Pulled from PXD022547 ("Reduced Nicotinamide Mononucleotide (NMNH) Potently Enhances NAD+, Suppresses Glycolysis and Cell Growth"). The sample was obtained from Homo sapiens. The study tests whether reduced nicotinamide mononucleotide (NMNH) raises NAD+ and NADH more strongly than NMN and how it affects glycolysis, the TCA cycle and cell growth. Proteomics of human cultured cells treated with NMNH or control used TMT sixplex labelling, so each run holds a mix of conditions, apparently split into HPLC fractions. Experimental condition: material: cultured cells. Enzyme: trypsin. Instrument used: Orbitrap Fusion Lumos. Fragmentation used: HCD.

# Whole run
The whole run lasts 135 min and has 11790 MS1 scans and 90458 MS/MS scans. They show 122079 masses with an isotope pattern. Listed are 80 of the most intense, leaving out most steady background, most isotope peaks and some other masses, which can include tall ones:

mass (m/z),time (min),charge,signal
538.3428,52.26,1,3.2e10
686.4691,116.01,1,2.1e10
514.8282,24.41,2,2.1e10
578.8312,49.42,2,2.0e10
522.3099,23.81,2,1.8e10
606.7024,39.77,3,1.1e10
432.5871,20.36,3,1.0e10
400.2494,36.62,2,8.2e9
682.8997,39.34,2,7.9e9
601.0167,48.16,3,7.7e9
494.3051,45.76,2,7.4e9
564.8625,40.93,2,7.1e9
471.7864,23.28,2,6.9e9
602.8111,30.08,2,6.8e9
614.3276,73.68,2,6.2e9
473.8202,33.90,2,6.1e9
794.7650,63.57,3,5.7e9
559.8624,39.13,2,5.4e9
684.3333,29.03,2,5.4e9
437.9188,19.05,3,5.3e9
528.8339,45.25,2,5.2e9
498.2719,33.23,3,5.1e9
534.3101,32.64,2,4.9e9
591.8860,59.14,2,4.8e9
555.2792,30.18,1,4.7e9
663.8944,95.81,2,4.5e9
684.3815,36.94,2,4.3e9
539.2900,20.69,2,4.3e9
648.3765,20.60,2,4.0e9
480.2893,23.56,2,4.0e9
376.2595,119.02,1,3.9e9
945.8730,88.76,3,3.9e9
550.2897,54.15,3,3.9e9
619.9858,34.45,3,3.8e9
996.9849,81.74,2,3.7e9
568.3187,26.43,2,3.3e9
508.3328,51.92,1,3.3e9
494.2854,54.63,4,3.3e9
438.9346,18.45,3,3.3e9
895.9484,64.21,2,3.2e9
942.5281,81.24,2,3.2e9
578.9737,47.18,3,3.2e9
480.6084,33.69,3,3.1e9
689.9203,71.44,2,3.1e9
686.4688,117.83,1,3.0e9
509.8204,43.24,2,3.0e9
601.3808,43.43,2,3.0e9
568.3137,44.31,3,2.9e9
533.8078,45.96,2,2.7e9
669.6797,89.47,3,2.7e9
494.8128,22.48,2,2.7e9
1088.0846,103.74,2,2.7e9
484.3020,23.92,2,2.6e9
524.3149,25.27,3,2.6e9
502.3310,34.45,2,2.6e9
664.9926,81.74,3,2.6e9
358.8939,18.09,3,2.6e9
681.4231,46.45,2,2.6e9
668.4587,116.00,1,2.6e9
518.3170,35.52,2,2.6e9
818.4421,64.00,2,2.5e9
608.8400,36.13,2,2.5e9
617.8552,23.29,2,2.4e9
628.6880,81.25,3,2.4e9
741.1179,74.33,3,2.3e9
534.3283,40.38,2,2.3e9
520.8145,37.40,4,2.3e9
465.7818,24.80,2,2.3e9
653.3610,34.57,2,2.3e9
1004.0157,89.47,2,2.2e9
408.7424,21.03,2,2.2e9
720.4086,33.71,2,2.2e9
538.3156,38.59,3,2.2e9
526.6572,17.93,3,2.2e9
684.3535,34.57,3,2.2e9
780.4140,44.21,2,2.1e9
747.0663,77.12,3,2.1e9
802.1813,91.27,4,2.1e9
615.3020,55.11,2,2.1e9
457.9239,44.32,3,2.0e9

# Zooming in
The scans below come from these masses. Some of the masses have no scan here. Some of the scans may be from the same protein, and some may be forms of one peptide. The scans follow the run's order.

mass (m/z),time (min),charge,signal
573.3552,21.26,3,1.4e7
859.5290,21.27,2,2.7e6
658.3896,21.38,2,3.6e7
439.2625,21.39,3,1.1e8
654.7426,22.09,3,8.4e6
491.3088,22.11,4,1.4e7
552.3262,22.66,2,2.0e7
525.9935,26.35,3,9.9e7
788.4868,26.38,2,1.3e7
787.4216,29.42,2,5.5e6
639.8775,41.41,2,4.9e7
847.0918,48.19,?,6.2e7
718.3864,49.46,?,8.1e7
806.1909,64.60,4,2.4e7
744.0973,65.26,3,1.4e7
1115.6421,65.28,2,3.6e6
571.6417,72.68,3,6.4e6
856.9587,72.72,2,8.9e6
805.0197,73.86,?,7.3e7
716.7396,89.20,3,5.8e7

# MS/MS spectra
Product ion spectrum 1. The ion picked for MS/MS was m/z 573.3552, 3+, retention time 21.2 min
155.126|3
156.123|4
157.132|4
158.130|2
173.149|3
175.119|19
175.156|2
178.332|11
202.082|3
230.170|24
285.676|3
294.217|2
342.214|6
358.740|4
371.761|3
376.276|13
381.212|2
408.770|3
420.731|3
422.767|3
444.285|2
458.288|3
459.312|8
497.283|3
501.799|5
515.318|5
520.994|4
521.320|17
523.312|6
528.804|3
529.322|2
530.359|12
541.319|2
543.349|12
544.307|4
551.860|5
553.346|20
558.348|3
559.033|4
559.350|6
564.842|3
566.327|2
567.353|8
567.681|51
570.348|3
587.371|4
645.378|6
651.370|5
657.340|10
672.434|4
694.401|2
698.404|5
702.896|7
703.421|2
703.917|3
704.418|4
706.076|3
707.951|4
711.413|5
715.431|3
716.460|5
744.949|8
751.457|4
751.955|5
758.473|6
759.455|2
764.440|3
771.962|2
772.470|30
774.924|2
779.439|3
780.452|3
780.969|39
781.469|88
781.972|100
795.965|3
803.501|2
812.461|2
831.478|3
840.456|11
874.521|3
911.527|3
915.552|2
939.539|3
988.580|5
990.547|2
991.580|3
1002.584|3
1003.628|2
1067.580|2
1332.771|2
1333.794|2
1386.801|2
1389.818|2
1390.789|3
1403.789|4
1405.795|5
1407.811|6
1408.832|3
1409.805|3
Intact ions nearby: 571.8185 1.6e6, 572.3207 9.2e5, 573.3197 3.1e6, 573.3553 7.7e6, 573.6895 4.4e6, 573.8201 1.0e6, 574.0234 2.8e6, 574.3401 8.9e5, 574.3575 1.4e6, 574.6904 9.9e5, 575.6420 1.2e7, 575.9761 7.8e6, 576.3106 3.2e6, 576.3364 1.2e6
Matched peaks: {"y(1)": 175.119, "y(5)": 803.501, "y(6)": 874.521, "y(7)": 1002.584, "y(7)^2": 501.799, "y(8)^2": 566.327, "b(1)^2": 294.217, "b(2)": 716.460, "b(2)^2": 358.740, "b(3)^2": 422.767, "b(4)": 915.552, "b(4)^2": 458.288, "b(6)^2": 672.434, "b(7)^2": 707.951, "b(8)^2": 772.470, "y(4)-NH3": 715.431, "precursor-H2O^3": 567.353, "precursor-NH3^3": 567.681, "internal-K(tmt)AE": 558.348, "intact tag": 230.170}
Top hit: (tmt)-K(tmt)EQAAK(tmt)AER (prob. 0.99)
Source protein: Inverted formin-2 (INF2, Q27J81)

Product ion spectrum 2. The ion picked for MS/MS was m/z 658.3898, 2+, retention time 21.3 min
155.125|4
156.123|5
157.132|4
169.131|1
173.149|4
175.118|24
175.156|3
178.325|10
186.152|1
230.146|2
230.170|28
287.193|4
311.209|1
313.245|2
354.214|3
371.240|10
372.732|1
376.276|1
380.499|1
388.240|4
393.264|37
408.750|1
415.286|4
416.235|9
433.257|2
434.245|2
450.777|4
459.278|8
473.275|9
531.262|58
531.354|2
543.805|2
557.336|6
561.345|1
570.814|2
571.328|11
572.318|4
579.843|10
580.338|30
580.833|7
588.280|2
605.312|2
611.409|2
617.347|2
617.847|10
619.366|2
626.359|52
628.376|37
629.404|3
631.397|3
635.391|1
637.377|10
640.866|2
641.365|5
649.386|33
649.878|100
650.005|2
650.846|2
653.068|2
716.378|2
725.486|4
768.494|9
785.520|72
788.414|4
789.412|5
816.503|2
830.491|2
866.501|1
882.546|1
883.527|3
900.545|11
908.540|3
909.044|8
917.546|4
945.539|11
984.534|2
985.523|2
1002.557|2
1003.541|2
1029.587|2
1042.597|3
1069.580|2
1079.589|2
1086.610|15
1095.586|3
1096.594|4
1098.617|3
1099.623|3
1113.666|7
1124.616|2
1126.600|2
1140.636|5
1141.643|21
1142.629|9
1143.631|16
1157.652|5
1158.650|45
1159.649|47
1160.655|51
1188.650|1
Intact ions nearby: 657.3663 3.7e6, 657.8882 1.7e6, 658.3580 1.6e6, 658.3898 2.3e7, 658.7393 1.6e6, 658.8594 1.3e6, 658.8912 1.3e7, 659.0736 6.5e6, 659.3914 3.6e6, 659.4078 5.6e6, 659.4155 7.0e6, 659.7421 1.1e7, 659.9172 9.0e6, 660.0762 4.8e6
Matched peaks: {"y(1)": 175.118, "y(3)": 371.240, "y(5)": 785.520, "y(5)^2": 393.264, "y(6)": 900.545, "y(6)^2": 450.777, "y(7)": 1029.587, "b(1)": 287.193, "b(2)": 416.235, "b(3)": 531.262, "b(4)": 588.280, "b(5)": 945.539, "b(5)^2": 473.275, "b(6)": 1042.597, "b(7)^2": 571.328, "y(3)-NH3": 354.214, "y(5)-NH3": 768.494, "y(6)-H2O": 882.546, "y(6)-NH3": 883.527, "a(2)": 388.240, "a(5)": 917.546, "precursor-H2O^2": 649.386, "precursor-NH3^2": 649.878, "internal-GK(tmt)": 415.286, "internal-GK(tmt)PV": 611.409, "intact tag": 230.170}
Top hit: (tmt)-GEDGK(tmt)PVR (prob. 0.99)
Source protein: Inverted formin-2 (INF2, Q27J81)

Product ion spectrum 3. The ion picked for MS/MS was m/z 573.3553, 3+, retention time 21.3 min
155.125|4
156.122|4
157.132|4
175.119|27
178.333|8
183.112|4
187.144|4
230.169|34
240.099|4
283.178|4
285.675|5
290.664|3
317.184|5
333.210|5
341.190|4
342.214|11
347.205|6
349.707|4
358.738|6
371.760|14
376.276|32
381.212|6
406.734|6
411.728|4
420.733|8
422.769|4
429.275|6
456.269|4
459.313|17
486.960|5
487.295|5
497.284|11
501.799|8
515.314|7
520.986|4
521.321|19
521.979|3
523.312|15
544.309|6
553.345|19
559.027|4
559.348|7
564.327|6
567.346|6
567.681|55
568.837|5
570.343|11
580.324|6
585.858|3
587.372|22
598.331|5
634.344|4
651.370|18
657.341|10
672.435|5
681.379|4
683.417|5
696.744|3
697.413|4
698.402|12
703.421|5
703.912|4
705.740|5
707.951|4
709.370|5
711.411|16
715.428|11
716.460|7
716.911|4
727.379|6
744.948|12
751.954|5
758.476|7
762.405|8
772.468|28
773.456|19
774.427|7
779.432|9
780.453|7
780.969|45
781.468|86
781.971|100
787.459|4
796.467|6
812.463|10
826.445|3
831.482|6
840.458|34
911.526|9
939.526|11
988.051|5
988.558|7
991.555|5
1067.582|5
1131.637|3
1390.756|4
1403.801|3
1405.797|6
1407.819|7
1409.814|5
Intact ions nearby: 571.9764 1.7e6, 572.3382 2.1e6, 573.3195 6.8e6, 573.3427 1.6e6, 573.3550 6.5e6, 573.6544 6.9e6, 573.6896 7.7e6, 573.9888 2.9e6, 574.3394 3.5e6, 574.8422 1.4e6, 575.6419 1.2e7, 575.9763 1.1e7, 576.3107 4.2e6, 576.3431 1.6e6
The same precursor as scan 1 and at about the same time. Shared peaks include that scan's b(2), b(2)^2, b(3)^2, b(6)^2, b(7)^2, b(8)^2, y(1) and y(7)^2.
Matched peaks: {"y(1)": 175.119, "y(7)^2": 501.799, "y(8)": 1131.637, "b(2)": 716.460, "b(2)^2": 358.738, "b(3)^2": 422.769, "b(6)^2": 672.435, "b(7)^2": 707.951, "b(8)^2": 772.468, "y(4)-NH3": 715.428, "precursor-H2O^3": 567.346, "precursor-NH3^3": 567.681, "intact tag": 230.169}
Top hit: (tmt)-K(tmt)EQAAK(tmt)AER (prob. 0.95)
Source protein: Inverted formin-2 (INF2, Q27J81)

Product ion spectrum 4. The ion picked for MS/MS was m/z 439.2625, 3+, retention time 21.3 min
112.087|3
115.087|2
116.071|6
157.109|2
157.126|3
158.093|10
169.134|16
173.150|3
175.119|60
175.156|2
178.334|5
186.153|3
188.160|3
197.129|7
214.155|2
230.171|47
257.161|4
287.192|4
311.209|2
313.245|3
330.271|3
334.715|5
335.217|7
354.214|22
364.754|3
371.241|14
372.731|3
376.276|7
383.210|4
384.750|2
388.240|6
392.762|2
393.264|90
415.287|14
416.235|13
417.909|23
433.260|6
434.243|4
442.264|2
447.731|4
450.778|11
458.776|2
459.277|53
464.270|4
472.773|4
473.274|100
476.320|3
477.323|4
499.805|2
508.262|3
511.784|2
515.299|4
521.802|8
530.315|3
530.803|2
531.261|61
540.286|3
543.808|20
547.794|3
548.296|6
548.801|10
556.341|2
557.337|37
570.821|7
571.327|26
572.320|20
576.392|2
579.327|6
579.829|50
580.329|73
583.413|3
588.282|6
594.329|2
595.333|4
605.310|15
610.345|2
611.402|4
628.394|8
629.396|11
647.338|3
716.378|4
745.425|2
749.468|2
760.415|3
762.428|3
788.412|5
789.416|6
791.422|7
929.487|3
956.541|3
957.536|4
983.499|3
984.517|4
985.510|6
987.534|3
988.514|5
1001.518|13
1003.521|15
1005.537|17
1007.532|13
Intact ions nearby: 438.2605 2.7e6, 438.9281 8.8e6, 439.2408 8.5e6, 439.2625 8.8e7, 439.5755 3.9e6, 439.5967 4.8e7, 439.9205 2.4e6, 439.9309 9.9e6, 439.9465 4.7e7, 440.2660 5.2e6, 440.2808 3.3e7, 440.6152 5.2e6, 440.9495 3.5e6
Same neutral mass as scan 2, in a different charge state and at about the same time. Recurring here: scan 2's b(2), b(3), b(4), b(5)^2, y(1), y(3), y(5)^2 and y(6)^2.
Matched peaks: {"y(1)": 175.119, "y(3)": 371.241, "y(4)^2": 364.754, "y(5)^2": 393.264, "y(6)^2": 450.778, "y(7)^2": 515.299, "b(1)": 287.192, "b(2)": 416.235, "b(3)": 531.261, "b(4)": 588.282, "b(5)^2": 473.274, "b(6)^2": 521.802, "y(1)-H2O": 157.109, "y(1)-NH3": 158.093, "y(2)-NH3": 257.161, "y(3)-NH3": 354.214, "y(5)-NH3^2": 384.750, "y(6)-NH3^2": 442.264, "b(5)-H2O^2": 464.270, "a(2)": 388.240, "precursor-H2O^3": 433.260, "internal-PV-CO": 169.134, "internal-PV": 197.129, "internal-GK(tmt)": 415.287, "internal-DGK(tmt)": 530.315, "immonium R-NH3": 112.087, "intact tag": 230.171}
Top hit: (tmt)-GEDGK(tmt)PVR (prob. 0.99)
Source protein: Inverted formin-2 (INF2, Q27J81)

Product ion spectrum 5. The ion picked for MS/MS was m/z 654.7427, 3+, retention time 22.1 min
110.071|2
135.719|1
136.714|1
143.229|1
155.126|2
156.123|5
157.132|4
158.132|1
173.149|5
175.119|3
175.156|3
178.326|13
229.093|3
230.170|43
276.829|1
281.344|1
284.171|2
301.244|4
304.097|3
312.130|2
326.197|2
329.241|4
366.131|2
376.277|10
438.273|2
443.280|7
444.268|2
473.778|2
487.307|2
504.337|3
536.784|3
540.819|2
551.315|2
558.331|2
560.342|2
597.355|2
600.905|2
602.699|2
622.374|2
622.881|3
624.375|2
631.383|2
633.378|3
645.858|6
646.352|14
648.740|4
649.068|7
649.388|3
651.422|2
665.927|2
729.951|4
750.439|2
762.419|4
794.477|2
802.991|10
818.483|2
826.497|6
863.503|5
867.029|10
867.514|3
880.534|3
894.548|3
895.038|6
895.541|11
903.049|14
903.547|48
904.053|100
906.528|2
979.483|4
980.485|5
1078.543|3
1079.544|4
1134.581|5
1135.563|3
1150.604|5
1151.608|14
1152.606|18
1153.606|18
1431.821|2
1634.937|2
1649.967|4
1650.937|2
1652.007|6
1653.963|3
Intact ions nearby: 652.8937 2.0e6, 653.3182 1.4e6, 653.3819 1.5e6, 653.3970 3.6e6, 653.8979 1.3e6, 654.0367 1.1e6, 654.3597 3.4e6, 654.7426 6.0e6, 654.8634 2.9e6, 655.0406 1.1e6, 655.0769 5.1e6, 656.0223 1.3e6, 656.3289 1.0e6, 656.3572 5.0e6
Matched peaks: {"y(1)": 376.277, "y(2)": 504.337, "y(3)": 633.378, "y(4)": 762.419, "y(5)^2": 560.342, "y(6)^2": 624.375, "y(7)^2": 802.991, "b(4)^2": 600.905, "b(6)^2": 729.951, "y(2)-NH3": 487.307, "y(7)-NH3^2": 794.477, "precursor-H2O^3": 648.740, "precursor-NH3^3": 649.068, "intact tag": 230.170}
Top hit: (tmt)-QK(tmt)QK(tmt)EEQK(tmt) (prob. 0.90)
Source protein: Translation machinery-associated protein 7 (TMA7, Q9Y2S6) (or a close relative)

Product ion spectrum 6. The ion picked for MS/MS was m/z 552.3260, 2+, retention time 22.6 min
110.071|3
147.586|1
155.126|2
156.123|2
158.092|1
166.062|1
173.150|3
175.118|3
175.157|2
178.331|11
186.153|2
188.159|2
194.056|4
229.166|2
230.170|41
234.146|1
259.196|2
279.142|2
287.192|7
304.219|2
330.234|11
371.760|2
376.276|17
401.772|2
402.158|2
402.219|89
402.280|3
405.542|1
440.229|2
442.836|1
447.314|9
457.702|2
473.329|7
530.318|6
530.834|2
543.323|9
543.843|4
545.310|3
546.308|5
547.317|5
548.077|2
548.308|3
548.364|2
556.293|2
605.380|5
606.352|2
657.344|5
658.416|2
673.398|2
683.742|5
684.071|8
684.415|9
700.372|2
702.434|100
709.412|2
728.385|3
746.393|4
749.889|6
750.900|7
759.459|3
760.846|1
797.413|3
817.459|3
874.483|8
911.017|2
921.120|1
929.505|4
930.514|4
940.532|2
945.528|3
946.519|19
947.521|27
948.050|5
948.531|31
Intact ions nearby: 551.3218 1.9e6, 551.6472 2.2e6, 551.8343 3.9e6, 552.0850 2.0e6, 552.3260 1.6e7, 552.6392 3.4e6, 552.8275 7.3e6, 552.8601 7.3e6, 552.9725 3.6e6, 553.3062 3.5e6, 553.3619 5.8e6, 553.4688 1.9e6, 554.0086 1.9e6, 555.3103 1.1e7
Matched peaks: nothing assigned
Top hit: no peptide assigned

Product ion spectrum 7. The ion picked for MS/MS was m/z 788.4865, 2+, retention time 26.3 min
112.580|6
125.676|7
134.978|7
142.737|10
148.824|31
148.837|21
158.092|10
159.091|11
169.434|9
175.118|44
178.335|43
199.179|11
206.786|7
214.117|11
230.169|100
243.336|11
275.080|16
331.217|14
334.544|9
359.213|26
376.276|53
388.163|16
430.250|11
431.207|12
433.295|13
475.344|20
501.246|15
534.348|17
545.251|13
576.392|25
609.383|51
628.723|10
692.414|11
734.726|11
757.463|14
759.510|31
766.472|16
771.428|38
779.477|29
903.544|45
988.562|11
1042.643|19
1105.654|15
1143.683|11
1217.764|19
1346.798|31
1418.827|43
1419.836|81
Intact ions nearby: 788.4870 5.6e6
Matched peaks: {"y(1)": 376.276, "y(2)": 433.295, "y(3)": 534.348, "y(5)": 692.414, "y(8)": 1217.764, "y(8)^2": 609.383, "b(1)": 359.213, "b(2)": 430.250, "b(6)": 1042.643, "b(7)": 1143.683, "a(1)": 331.217, "a(3)": 759.510, "precursor-H2O^2": 779.477, "intact tag": 230.169}
Top hit: (tmt)-EAK(tmt)PSATGK(tmt) (prob. 0.99)
Source protein: G2/mitotic-specific cyclin-B1 (CCNB1, P14635)

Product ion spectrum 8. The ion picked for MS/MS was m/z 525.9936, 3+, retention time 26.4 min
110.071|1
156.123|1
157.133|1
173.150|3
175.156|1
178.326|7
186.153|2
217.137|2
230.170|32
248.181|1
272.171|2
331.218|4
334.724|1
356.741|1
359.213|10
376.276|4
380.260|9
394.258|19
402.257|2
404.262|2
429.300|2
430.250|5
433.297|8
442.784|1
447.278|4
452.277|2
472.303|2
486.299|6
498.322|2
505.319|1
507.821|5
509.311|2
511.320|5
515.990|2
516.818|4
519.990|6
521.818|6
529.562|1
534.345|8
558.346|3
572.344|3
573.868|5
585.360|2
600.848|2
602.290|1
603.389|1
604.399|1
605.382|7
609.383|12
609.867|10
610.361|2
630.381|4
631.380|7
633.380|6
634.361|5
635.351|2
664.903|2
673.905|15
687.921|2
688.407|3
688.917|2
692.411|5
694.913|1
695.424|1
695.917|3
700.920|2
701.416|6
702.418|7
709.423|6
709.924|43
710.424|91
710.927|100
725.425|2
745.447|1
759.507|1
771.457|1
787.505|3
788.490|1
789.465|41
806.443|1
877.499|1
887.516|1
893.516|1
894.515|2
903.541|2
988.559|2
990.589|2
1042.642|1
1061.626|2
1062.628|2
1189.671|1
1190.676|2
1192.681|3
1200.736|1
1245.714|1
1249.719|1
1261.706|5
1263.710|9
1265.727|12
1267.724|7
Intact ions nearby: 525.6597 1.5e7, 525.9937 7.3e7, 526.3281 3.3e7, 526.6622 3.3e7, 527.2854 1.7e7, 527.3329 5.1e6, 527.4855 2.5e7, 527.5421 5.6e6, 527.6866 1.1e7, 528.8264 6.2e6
Same neutral mass as scan 7, at another charge and at about the same time. The peaks in common include that scan's b(1), b(2), y(1), y(2), y(3), y(5) and y(8)^2.
Matched peaks: {"y(1)": 376.276, "y(2)": 433.297, "y(3)": 534.345, "y(4)": 605.382, "y(5)": 692.411, "y(6)": 789.465, "y(7)^2": 573.868, "y(8)^2": 609.383, "b(1)": 359.213, "b(2)": 430.250, "b(3)": 787.505, "b(3)^2": 394.258, "b(4)^2": 442.784, "b(5)^2": 486.299, "b(6)^2": 521.818, "b(7)^2": 572.344, "b(8)^2": 600.848, "y(6)-H2O": 771.457, "y(8)-NH3": 1200.736, "a(1)": 331.218, "a(2)": 402.257, "a(3)": 759.507, "precursor-H2O^3": 519.990, "precursor^2": 788.490, "intact tag": 230.170}
Top hit: (tmt)-EAK(tmt)PSATGK(tmt) (prob. 0.99)
Source protein: G2/mitotic-specific cyclin-B1 (CCNB1, P14635)

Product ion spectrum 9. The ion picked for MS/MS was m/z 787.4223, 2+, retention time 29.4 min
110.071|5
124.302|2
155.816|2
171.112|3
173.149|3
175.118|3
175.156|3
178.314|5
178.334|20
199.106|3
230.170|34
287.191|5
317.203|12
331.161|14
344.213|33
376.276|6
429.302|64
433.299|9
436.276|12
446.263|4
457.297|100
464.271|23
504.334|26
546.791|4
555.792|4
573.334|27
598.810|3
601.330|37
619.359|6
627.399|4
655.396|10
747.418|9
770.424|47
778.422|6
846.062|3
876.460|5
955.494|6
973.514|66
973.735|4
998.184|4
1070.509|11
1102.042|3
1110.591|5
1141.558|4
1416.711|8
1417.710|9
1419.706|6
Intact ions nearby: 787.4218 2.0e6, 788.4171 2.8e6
Matched peaks: {"y(1)": 376.276, "y(2)": 433.299, "y(3)": 504.334, "y(4)": 619.359, "y(5)": 747.418, "y(6)": 876.460, "y(7)": 973.514, "y(8)": 1110.591, "y(8)^2": 555.792, "b(1)": 317.203, "b(2)": 464.271, "b(3)": 601.330, "b(6)": 955.494, "b(7)": 1070.509, "b(8)": 1141.558, "y(8)-H2O^2": 546.791, "b(2)-H2O": 446.263, "a(2)": 436.276, "a(3)": 573.334, "precursor-H2O^2": 778.422, "immonium H": 110.071, "intact tag": 230.170}
Top hit: (tmt)-SFHPEQDAGK(tmt) (prob. 0.99)
Source protein: WD repeat-containing protein 18 (WDR18, Q9BV38)

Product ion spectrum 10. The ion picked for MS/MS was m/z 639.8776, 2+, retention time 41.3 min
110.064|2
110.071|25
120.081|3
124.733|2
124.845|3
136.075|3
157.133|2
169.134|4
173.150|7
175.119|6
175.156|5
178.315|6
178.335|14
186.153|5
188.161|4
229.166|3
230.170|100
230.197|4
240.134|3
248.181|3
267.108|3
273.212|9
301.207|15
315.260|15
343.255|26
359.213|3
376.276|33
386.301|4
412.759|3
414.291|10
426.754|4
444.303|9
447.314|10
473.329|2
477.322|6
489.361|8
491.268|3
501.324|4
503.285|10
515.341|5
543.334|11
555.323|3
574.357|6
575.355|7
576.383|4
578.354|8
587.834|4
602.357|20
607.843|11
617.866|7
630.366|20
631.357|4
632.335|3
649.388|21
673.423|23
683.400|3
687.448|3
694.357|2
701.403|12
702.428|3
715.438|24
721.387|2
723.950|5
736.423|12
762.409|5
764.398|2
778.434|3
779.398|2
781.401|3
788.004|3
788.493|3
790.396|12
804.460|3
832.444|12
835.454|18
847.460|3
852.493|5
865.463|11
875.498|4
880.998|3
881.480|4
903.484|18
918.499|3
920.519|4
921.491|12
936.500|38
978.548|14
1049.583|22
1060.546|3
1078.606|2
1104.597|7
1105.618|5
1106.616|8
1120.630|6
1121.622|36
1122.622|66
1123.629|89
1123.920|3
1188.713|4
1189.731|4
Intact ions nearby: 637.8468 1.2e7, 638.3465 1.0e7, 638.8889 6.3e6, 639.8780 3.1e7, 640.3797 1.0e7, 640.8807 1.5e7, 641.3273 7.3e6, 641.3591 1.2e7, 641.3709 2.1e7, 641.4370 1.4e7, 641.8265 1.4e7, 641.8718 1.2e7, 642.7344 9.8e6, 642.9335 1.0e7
Matched peaks: {"y(1)": 376.276, "y(2)": 447.314, "y(3)": 578.354, "y(4)": 649.388, "y(5)": 736.423, "y(6)": 865.463, "y(7)": 978.548, "b(1)": 301.207, "b(2)": 414.291, "b(3)": 543.334, "b(4)": 630.366, "b(5)": 701.403, "b(6)": 832.444, "b(7)": 903.484, "y(6)-H2O": 847.460, "a(1)": 273.212, "a(2)": 386.301, "a(3)": 515.341, "intact tag": 230.170}
Top hit: (tmt)-ALESAMAK(tmt) (prob. 0.99)
Source protein: Ras GTPase-activating-like protein IQGAP3 (IQGAP3, Q86VI3)

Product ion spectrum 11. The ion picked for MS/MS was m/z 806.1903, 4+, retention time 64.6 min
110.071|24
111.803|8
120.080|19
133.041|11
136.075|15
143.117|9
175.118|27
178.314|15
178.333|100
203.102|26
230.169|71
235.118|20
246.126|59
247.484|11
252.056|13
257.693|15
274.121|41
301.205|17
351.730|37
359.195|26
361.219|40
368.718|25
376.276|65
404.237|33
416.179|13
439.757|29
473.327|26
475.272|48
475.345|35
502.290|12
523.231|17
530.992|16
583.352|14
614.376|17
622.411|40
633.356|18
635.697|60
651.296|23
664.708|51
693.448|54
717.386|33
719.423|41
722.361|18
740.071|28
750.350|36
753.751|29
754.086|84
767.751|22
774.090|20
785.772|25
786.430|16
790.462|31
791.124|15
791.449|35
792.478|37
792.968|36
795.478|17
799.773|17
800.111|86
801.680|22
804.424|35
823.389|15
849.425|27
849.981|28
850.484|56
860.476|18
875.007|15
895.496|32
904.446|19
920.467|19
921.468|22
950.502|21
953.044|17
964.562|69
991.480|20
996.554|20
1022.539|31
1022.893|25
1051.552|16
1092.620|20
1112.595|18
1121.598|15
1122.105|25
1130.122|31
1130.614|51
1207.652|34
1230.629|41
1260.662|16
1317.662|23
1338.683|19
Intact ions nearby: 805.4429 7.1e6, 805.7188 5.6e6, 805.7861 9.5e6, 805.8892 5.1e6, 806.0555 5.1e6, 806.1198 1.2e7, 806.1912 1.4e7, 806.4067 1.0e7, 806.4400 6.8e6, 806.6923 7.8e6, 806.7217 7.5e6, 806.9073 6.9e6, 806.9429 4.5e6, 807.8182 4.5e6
Matched peaks: {"y(1)": 175.118, "y(3)": 361.219, "y(6)": 717.386, "y(6)^2": 359.195, "y(7)": 804.424, "y(11)": 1230.629, "y(12)": 1317.662, "b(2)^2": 351.730, "b(9)^2": 795.478, "b(11)^2": 953.044, "b(11)^3": 635.697, "b(12)^2": 996.554, "b(12)^3": 664.708, "b(14)^3": 740.071, "precursor-H2O^4": 801.680, "immonium F": 120.080, "intact tag": 230.169}
Top hit: (tmt)-K(tmt)DGGPATK(tmt)FWESPETVSQLDSVR (prob. 0.90)
Source protein: SWI/SNF complex subunit SMARCC1 (SMARCC1, Q92922)

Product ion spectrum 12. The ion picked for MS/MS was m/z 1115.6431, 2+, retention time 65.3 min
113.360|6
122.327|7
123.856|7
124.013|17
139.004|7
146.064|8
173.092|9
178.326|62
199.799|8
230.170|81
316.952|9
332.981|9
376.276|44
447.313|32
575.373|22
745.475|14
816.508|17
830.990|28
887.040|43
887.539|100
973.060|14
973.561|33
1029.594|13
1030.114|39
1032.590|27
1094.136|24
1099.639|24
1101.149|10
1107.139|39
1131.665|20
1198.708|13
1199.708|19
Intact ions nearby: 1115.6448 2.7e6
Matched peaks: {"y(1)": 376.276, "y(2)": 447.313, "y(3)": 575.373, "y(5)": 816.508, "y(7)": 1032.590, "y(8)": 1131.665, "y(12)^2": 887.040, "y(14)^2": 973.060, "y(15)^2": 1029.594, "b(2)": 173.092, "b(9)": 1099.639, "b(10)": 1198.708, "precursor-NH3^2": 1107.139, "intact tag": 230.170, "b(10) isotope": 1199.708}
Top hit: TALGDIGNK(tmt)VSEQLQAK(tmt) (prob. 0.99)
Source protein: G2/mitotic-specific cyclin-B1 (CCNB1, P14635)

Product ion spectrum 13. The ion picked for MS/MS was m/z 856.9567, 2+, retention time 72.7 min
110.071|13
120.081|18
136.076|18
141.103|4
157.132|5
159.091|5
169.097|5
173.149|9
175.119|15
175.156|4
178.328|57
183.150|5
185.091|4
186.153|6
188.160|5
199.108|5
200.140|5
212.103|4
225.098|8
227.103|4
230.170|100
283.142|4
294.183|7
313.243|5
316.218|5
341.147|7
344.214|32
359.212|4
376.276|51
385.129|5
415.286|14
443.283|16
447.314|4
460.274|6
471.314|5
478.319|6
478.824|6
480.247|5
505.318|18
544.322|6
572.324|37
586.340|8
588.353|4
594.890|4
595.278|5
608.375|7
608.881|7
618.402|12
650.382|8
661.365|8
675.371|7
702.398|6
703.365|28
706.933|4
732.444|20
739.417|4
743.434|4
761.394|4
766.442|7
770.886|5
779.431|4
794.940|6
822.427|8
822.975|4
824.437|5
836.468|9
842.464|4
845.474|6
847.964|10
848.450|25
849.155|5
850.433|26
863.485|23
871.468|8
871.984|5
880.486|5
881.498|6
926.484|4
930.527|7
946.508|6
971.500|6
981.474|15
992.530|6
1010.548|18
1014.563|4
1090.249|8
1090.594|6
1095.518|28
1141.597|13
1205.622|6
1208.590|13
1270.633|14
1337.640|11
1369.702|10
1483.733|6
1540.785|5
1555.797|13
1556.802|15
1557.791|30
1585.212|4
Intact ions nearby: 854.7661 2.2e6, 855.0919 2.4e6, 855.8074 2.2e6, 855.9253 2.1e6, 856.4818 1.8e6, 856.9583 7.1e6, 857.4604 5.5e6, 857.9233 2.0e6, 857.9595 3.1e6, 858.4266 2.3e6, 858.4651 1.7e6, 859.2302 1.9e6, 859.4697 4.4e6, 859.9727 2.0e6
Matched peaks: {"y(1)": 376.276, "y(2)": 505.318, "y(3)": 618.402, "y(4)": 732.444, "y(5)": 863.485, "y(6)": 1010.548, "y(7)": 1141.597, "y(8)": 1270.633, "y(9)": 1369.702, "b(1)": 344.214, "b(2)": 443.283, "b(3)": 572.324, "b(4)": 703.365, "b(5)": 850.433, "b(6)": 981.474, "b(7)": 1095.518, "b(8)": 1208.590, "b(9)": 1337.640, "y(5)-H2O": 845.474, "a(1)": 316.218, "a(2)": 415.286, "a(3)": 544.322, "a(4)": 675.371, "precursor-H2O^2": 847.964, "precursor-NH3^2": 848.450, "immonium F": 120.081, "intact tag": 230.170}
Top hit: (tmt)-NVEMFMNIEK(tmt) (prob. 0.99)
Source protein: SWI/SNF complex subunit SMARCC1 (SMARCC1, Q92922)

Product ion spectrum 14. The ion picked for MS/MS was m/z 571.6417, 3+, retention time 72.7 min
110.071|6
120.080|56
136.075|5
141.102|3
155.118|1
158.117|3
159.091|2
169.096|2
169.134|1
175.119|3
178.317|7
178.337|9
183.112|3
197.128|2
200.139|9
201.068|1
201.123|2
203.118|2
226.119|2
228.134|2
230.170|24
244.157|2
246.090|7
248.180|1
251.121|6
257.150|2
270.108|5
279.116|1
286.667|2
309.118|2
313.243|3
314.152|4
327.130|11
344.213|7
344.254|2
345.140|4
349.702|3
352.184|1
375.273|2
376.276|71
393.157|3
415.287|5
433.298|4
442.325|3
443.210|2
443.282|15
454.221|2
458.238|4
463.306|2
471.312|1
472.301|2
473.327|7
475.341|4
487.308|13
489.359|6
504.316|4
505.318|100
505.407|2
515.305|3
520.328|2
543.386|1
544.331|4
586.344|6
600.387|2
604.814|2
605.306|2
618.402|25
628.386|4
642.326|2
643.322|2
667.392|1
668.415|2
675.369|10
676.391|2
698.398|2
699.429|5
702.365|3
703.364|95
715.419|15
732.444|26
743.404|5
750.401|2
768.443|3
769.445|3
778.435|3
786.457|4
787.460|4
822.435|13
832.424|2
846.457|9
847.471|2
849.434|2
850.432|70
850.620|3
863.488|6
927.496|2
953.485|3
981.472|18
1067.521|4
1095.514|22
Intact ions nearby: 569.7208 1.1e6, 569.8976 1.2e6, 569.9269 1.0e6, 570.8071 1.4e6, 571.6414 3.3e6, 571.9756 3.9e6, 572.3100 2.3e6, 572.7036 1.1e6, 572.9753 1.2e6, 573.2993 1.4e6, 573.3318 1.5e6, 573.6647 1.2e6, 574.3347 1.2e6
Same neutral mass as scan 13, at another charge and at about the same time. Shared peaks include that scan's b(5), b(6), b(7), y(1), y(2), y(3), y(4) and y(5).
Matched peaks: {"y(1)": 376.276, "y(2)": 505.318, "y(3)": 618.402, "y(4)": 732.444, "y(5)": 863.488, "b(1)": 344.213, "b(2)": 443.282, "b(4)": 703.364, "b(5)": 850.432, "b(6)": 981.472, "b(7)": 1095.514, "y(2)-H2O": 487.308, "y(2)-H2O^2": 244.157, "y(3)-H2O": 600.387, "y(4)-NH3": 715.419, "y(5)-NH3": 846.457, "b(5)-H2O": 832.424, "a(2)": 415.287, "a(3)": 544.331, "a(4)": 675.369, "a(5)": 822.435, "a(7)": 1067.521, "internal-NI-CO": 200.139, "internal-NI": 228.134, "internal-MN": 246.090, "internal-MF-CO": 251.121, "internal-MF": 279.116, "internal-FMN": 393.157, "immonium F": 120.080, "intact tag": 230.170}
Top hit: (tmt)-NVEMFMNIEK(tmt) (prob. 0.99)
Source protein: SWI/SNF complex subunit SMARCC1 (SMARCC1, Q92922)

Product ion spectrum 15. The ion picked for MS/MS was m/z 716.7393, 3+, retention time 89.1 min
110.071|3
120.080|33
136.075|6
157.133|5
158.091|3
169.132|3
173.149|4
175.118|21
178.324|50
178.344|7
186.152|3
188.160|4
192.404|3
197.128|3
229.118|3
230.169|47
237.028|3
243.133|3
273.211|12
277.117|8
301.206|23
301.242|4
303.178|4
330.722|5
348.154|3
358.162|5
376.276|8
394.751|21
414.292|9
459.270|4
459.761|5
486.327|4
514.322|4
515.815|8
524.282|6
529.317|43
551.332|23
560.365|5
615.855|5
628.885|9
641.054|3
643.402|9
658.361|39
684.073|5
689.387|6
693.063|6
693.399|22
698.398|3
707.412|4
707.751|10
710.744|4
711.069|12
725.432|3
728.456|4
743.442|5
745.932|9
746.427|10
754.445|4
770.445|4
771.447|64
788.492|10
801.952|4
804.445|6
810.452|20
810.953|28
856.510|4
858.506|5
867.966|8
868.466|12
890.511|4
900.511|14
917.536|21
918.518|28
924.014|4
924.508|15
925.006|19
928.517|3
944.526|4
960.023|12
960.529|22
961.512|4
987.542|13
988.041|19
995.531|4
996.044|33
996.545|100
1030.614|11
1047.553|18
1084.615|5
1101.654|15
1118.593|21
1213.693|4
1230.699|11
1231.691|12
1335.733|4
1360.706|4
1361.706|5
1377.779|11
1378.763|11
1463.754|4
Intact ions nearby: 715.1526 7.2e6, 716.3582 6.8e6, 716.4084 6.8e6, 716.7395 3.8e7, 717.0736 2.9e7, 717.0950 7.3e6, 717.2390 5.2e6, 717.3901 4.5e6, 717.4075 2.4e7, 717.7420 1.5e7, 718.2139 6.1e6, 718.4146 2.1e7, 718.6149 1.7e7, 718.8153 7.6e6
Matched peaks: {"y(1)": 175.118, "y(2)": 303.178, "y(3)^2": 330.722, "y(4)": 788.492, "y(4)^2": 394.751, "y(5)": 917.536, "y(5)^2": 459.270, "y(6)": 1030.614, "y(6)^2": 515.815, "y(7)": 1101.654, "y(7)^2": 551.332, "y(8)": 1230.699, "y(8)^2": 615.855, "y(9)": 1377.779, "y(9)^2": 689.387, "y(10)^2": 745.932, "y(11)^2": 810.452, "y(12)^2": 867.966, "y(13)^2": 924.508, "b(1)": 301.206, "b(2)": 414.292, "b(3)": 529.317, "b(4)": 658.361, "b(5)": 771.447, "b(6)": 918.518, "b(7)": 1047.553, "b(8)": 1118.593, "b(9)": 1231.691, "b(10)": 1360.706, "b(13)^2": 987.542, "y(1)-NH3": 158.091, "y(3)-NH3": 643.402, "y(7)-NH3": 1084.615, "y(8)-NH3": 1213.693, "b(6)-H2O": 900.511, "a(1)": 273.211, "precursor-H2O^3": 710.744, "precursor-NH3^3": 711.069, "internal-LD": 229.118, "internal-EL": 243.133, "internal-FE": 277.117, "internal-FEA": 348.154, "internal-LDE": 358.162, "internal-QK(tmt)": 486.327, "immonium F": 120.080, "intact tag": 230.169, "y(10)^2 isotope": 746.427, "y(11)^2 isotope": 810.953, "y(12)^2 isotope": 868.466, "y(13)^2 isotope": 925.006, "b(13)^2 isotope": 988.041, "b(10) isotope": 1361.706}
Top hit: (tmt)-ALDELFEAIEQK(tmt)QR (prob. 0.99)
Source protein: Inverted formin-2 (INF2, Q27J81)

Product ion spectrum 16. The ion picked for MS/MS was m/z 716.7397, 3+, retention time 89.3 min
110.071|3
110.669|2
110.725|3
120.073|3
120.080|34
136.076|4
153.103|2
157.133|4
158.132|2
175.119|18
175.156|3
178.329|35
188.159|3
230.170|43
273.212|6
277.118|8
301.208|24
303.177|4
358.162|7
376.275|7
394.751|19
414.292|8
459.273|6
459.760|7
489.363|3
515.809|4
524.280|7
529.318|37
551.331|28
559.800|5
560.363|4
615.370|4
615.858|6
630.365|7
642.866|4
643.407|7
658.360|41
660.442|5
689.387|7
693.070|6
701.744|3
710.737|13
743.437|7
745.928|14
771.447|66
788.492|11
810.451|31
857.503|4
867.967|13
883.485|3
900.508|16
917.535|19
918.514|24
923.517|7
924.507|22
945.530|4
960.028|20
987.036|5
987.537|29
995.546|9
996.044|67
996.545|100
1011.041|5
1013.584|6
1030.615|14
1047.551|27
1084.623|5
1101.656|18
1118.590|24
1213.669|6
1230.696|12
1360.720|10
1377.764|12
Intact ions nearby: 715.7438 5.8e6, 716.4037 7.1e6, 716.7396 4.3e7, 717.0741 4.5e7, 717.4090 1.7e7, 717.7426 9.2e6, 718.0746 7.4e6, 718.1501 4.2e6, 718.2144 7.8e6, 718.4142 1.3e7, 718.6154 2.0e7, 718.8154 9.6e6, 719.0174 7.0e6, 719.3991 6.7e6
The same precursor as scan 15 and at about the same time. The peaks in common include that scan's y(8), y(8)^2, y(9), y(9)^2, y(10)^2, y(11)^2, y(12)^2 and y(13)^2.
Matched peaks: {"y(1)": 175.119, "y(2)": 303.177, "y(3)": 660.442, "y(4)": 788.492, "y(4)^2": 394.751, "y(5)": 917.535, "y(5)^2": 459.273, "y(6)": 1030.615, "y(6)^2": 515.809, "y(7)": 1101.656, "y(7)^2": 551.331, "y(8)": 1230.696, "y(8)^2": 615.858, "y(9)": 1377.764, "y(9)^2": 689.387, "y(10)^2": 745.928, "y(11)^2": 810.451, "y(12)^2": 867.967, "y(13)^2": 924.507, "b(1)": 301.208, "b(2)": 414.292, "b(3)": 529.318, "b(4)": 658.360, "b(5)": 771.447, "b(6)": 918.514, "b(7)": 1047.551, "b(8)": 1118.590, "b(10)": 1360.720, "b(12)^2": 923.517, "b(13)^2": 987.537, "y(3)-NH3": 643.407, "y(6)-NH3": 1013.584, "y(7)-NH3": 1084.623, "b(6)-H2O": 900.508, "b(9)-H2O": 1213.669, "a(1)": 273.212, "a(4)": 630.365, "precursor-H2O^3": 710.737, "internal-FE": 277.118, "internal-LDE": 358.162, "immonium F": 120.080, "intact tag": 230.170}
Top hit: (tmt)-ALDELFEAIEQK(tmt)QR (prob. 0.99)
Source protein: Inverted formin-2 (INF2, Q27J81)

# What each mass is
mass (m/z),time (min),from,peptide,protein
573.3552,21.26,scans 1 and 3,(tmt)-K(tmt)EQAAK(tmt)AER,INF2
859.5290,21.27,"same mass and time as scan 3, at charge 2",(tmt)-K(tmt)EQAAK(tmt)AER,INF2
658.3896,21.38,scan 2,(tmt)-GEDGK(tmt)PVR,INF2
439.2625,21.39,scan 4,(tmt)-GEDGK(tmt)PVR,INF2
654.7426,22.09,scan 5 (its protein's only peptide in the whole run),(tmt)-QK(tmt)QK(tmt)EEQK(tmt),TMA7 (or a close relative) (rests on one peptide)
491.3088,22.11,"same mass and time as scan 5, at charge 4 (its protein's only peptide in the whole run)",(tmt)-QK(tmt)QK(tmt)EEQK(tmt),TMA7 (or a close relative) (rests on one peptide)
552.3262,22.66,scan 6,unassigned,-
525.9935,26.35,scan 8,(tmt)-EAK(tmt)PSATGK(tmt),CCNB1
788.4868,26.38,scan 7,(tmt)-EAK(tmt)PSATGK(tmt),CCNB1
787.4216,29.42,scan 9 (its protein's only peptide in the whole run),(tmt)-SFHPEQDAGK(tmt),WDR18 (rests on one peptide)
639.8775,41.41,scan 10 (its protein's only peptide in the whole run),(tmt)-ALESAMAK(tmt),IQGAP3 (rests on one peptide)
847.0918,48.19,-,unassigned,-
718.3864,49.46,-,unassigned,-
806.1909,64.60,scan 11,(tmt)-K(tmt)DGGPATK(tmt)FWESPETVSQLDSVR,SMARCC1
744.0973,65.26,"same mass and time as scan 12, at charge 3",TALGDIGNK(tmt)VSEQLQAK(tmt),CCNB1
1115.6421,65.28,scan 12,TALGDIGNK(tmt)VSEQLQAK(tmt),CCNB1
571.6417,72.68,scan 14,(tmt)-NVEMFMNIEK(tmt),SMARCC1
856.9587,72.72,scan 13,(tmt)-NVEMFMNIEK(tmt),SMARCC1
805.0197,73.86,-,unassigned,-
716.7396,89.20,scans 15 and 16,(tmt)-ALDELFEAIEQK(tmt)QR,INF2

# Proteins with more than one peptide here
- Scans 1, 2, 3, 4, 15 and 16: 3 peptides of Inverted formin-2 (INF2, Q27J81). These scans cover residues 878-891, 931-939 and 954-961 of its 1249 residues.
- Scans 7, 8 and 12: 2 peptides of G2/mitotic-specific cyclin-B1 (CCNB1, P14635). These scans cover residues 43-59 and 65-73 of its 433 residues.
- Scans 11, 13 and 14: 2 peptides of SWI/SNF complex subunit SMARCC1 (SMARCC1, Q92922). These scans cover residues 34-56 and 148-157 of its 1105 residues.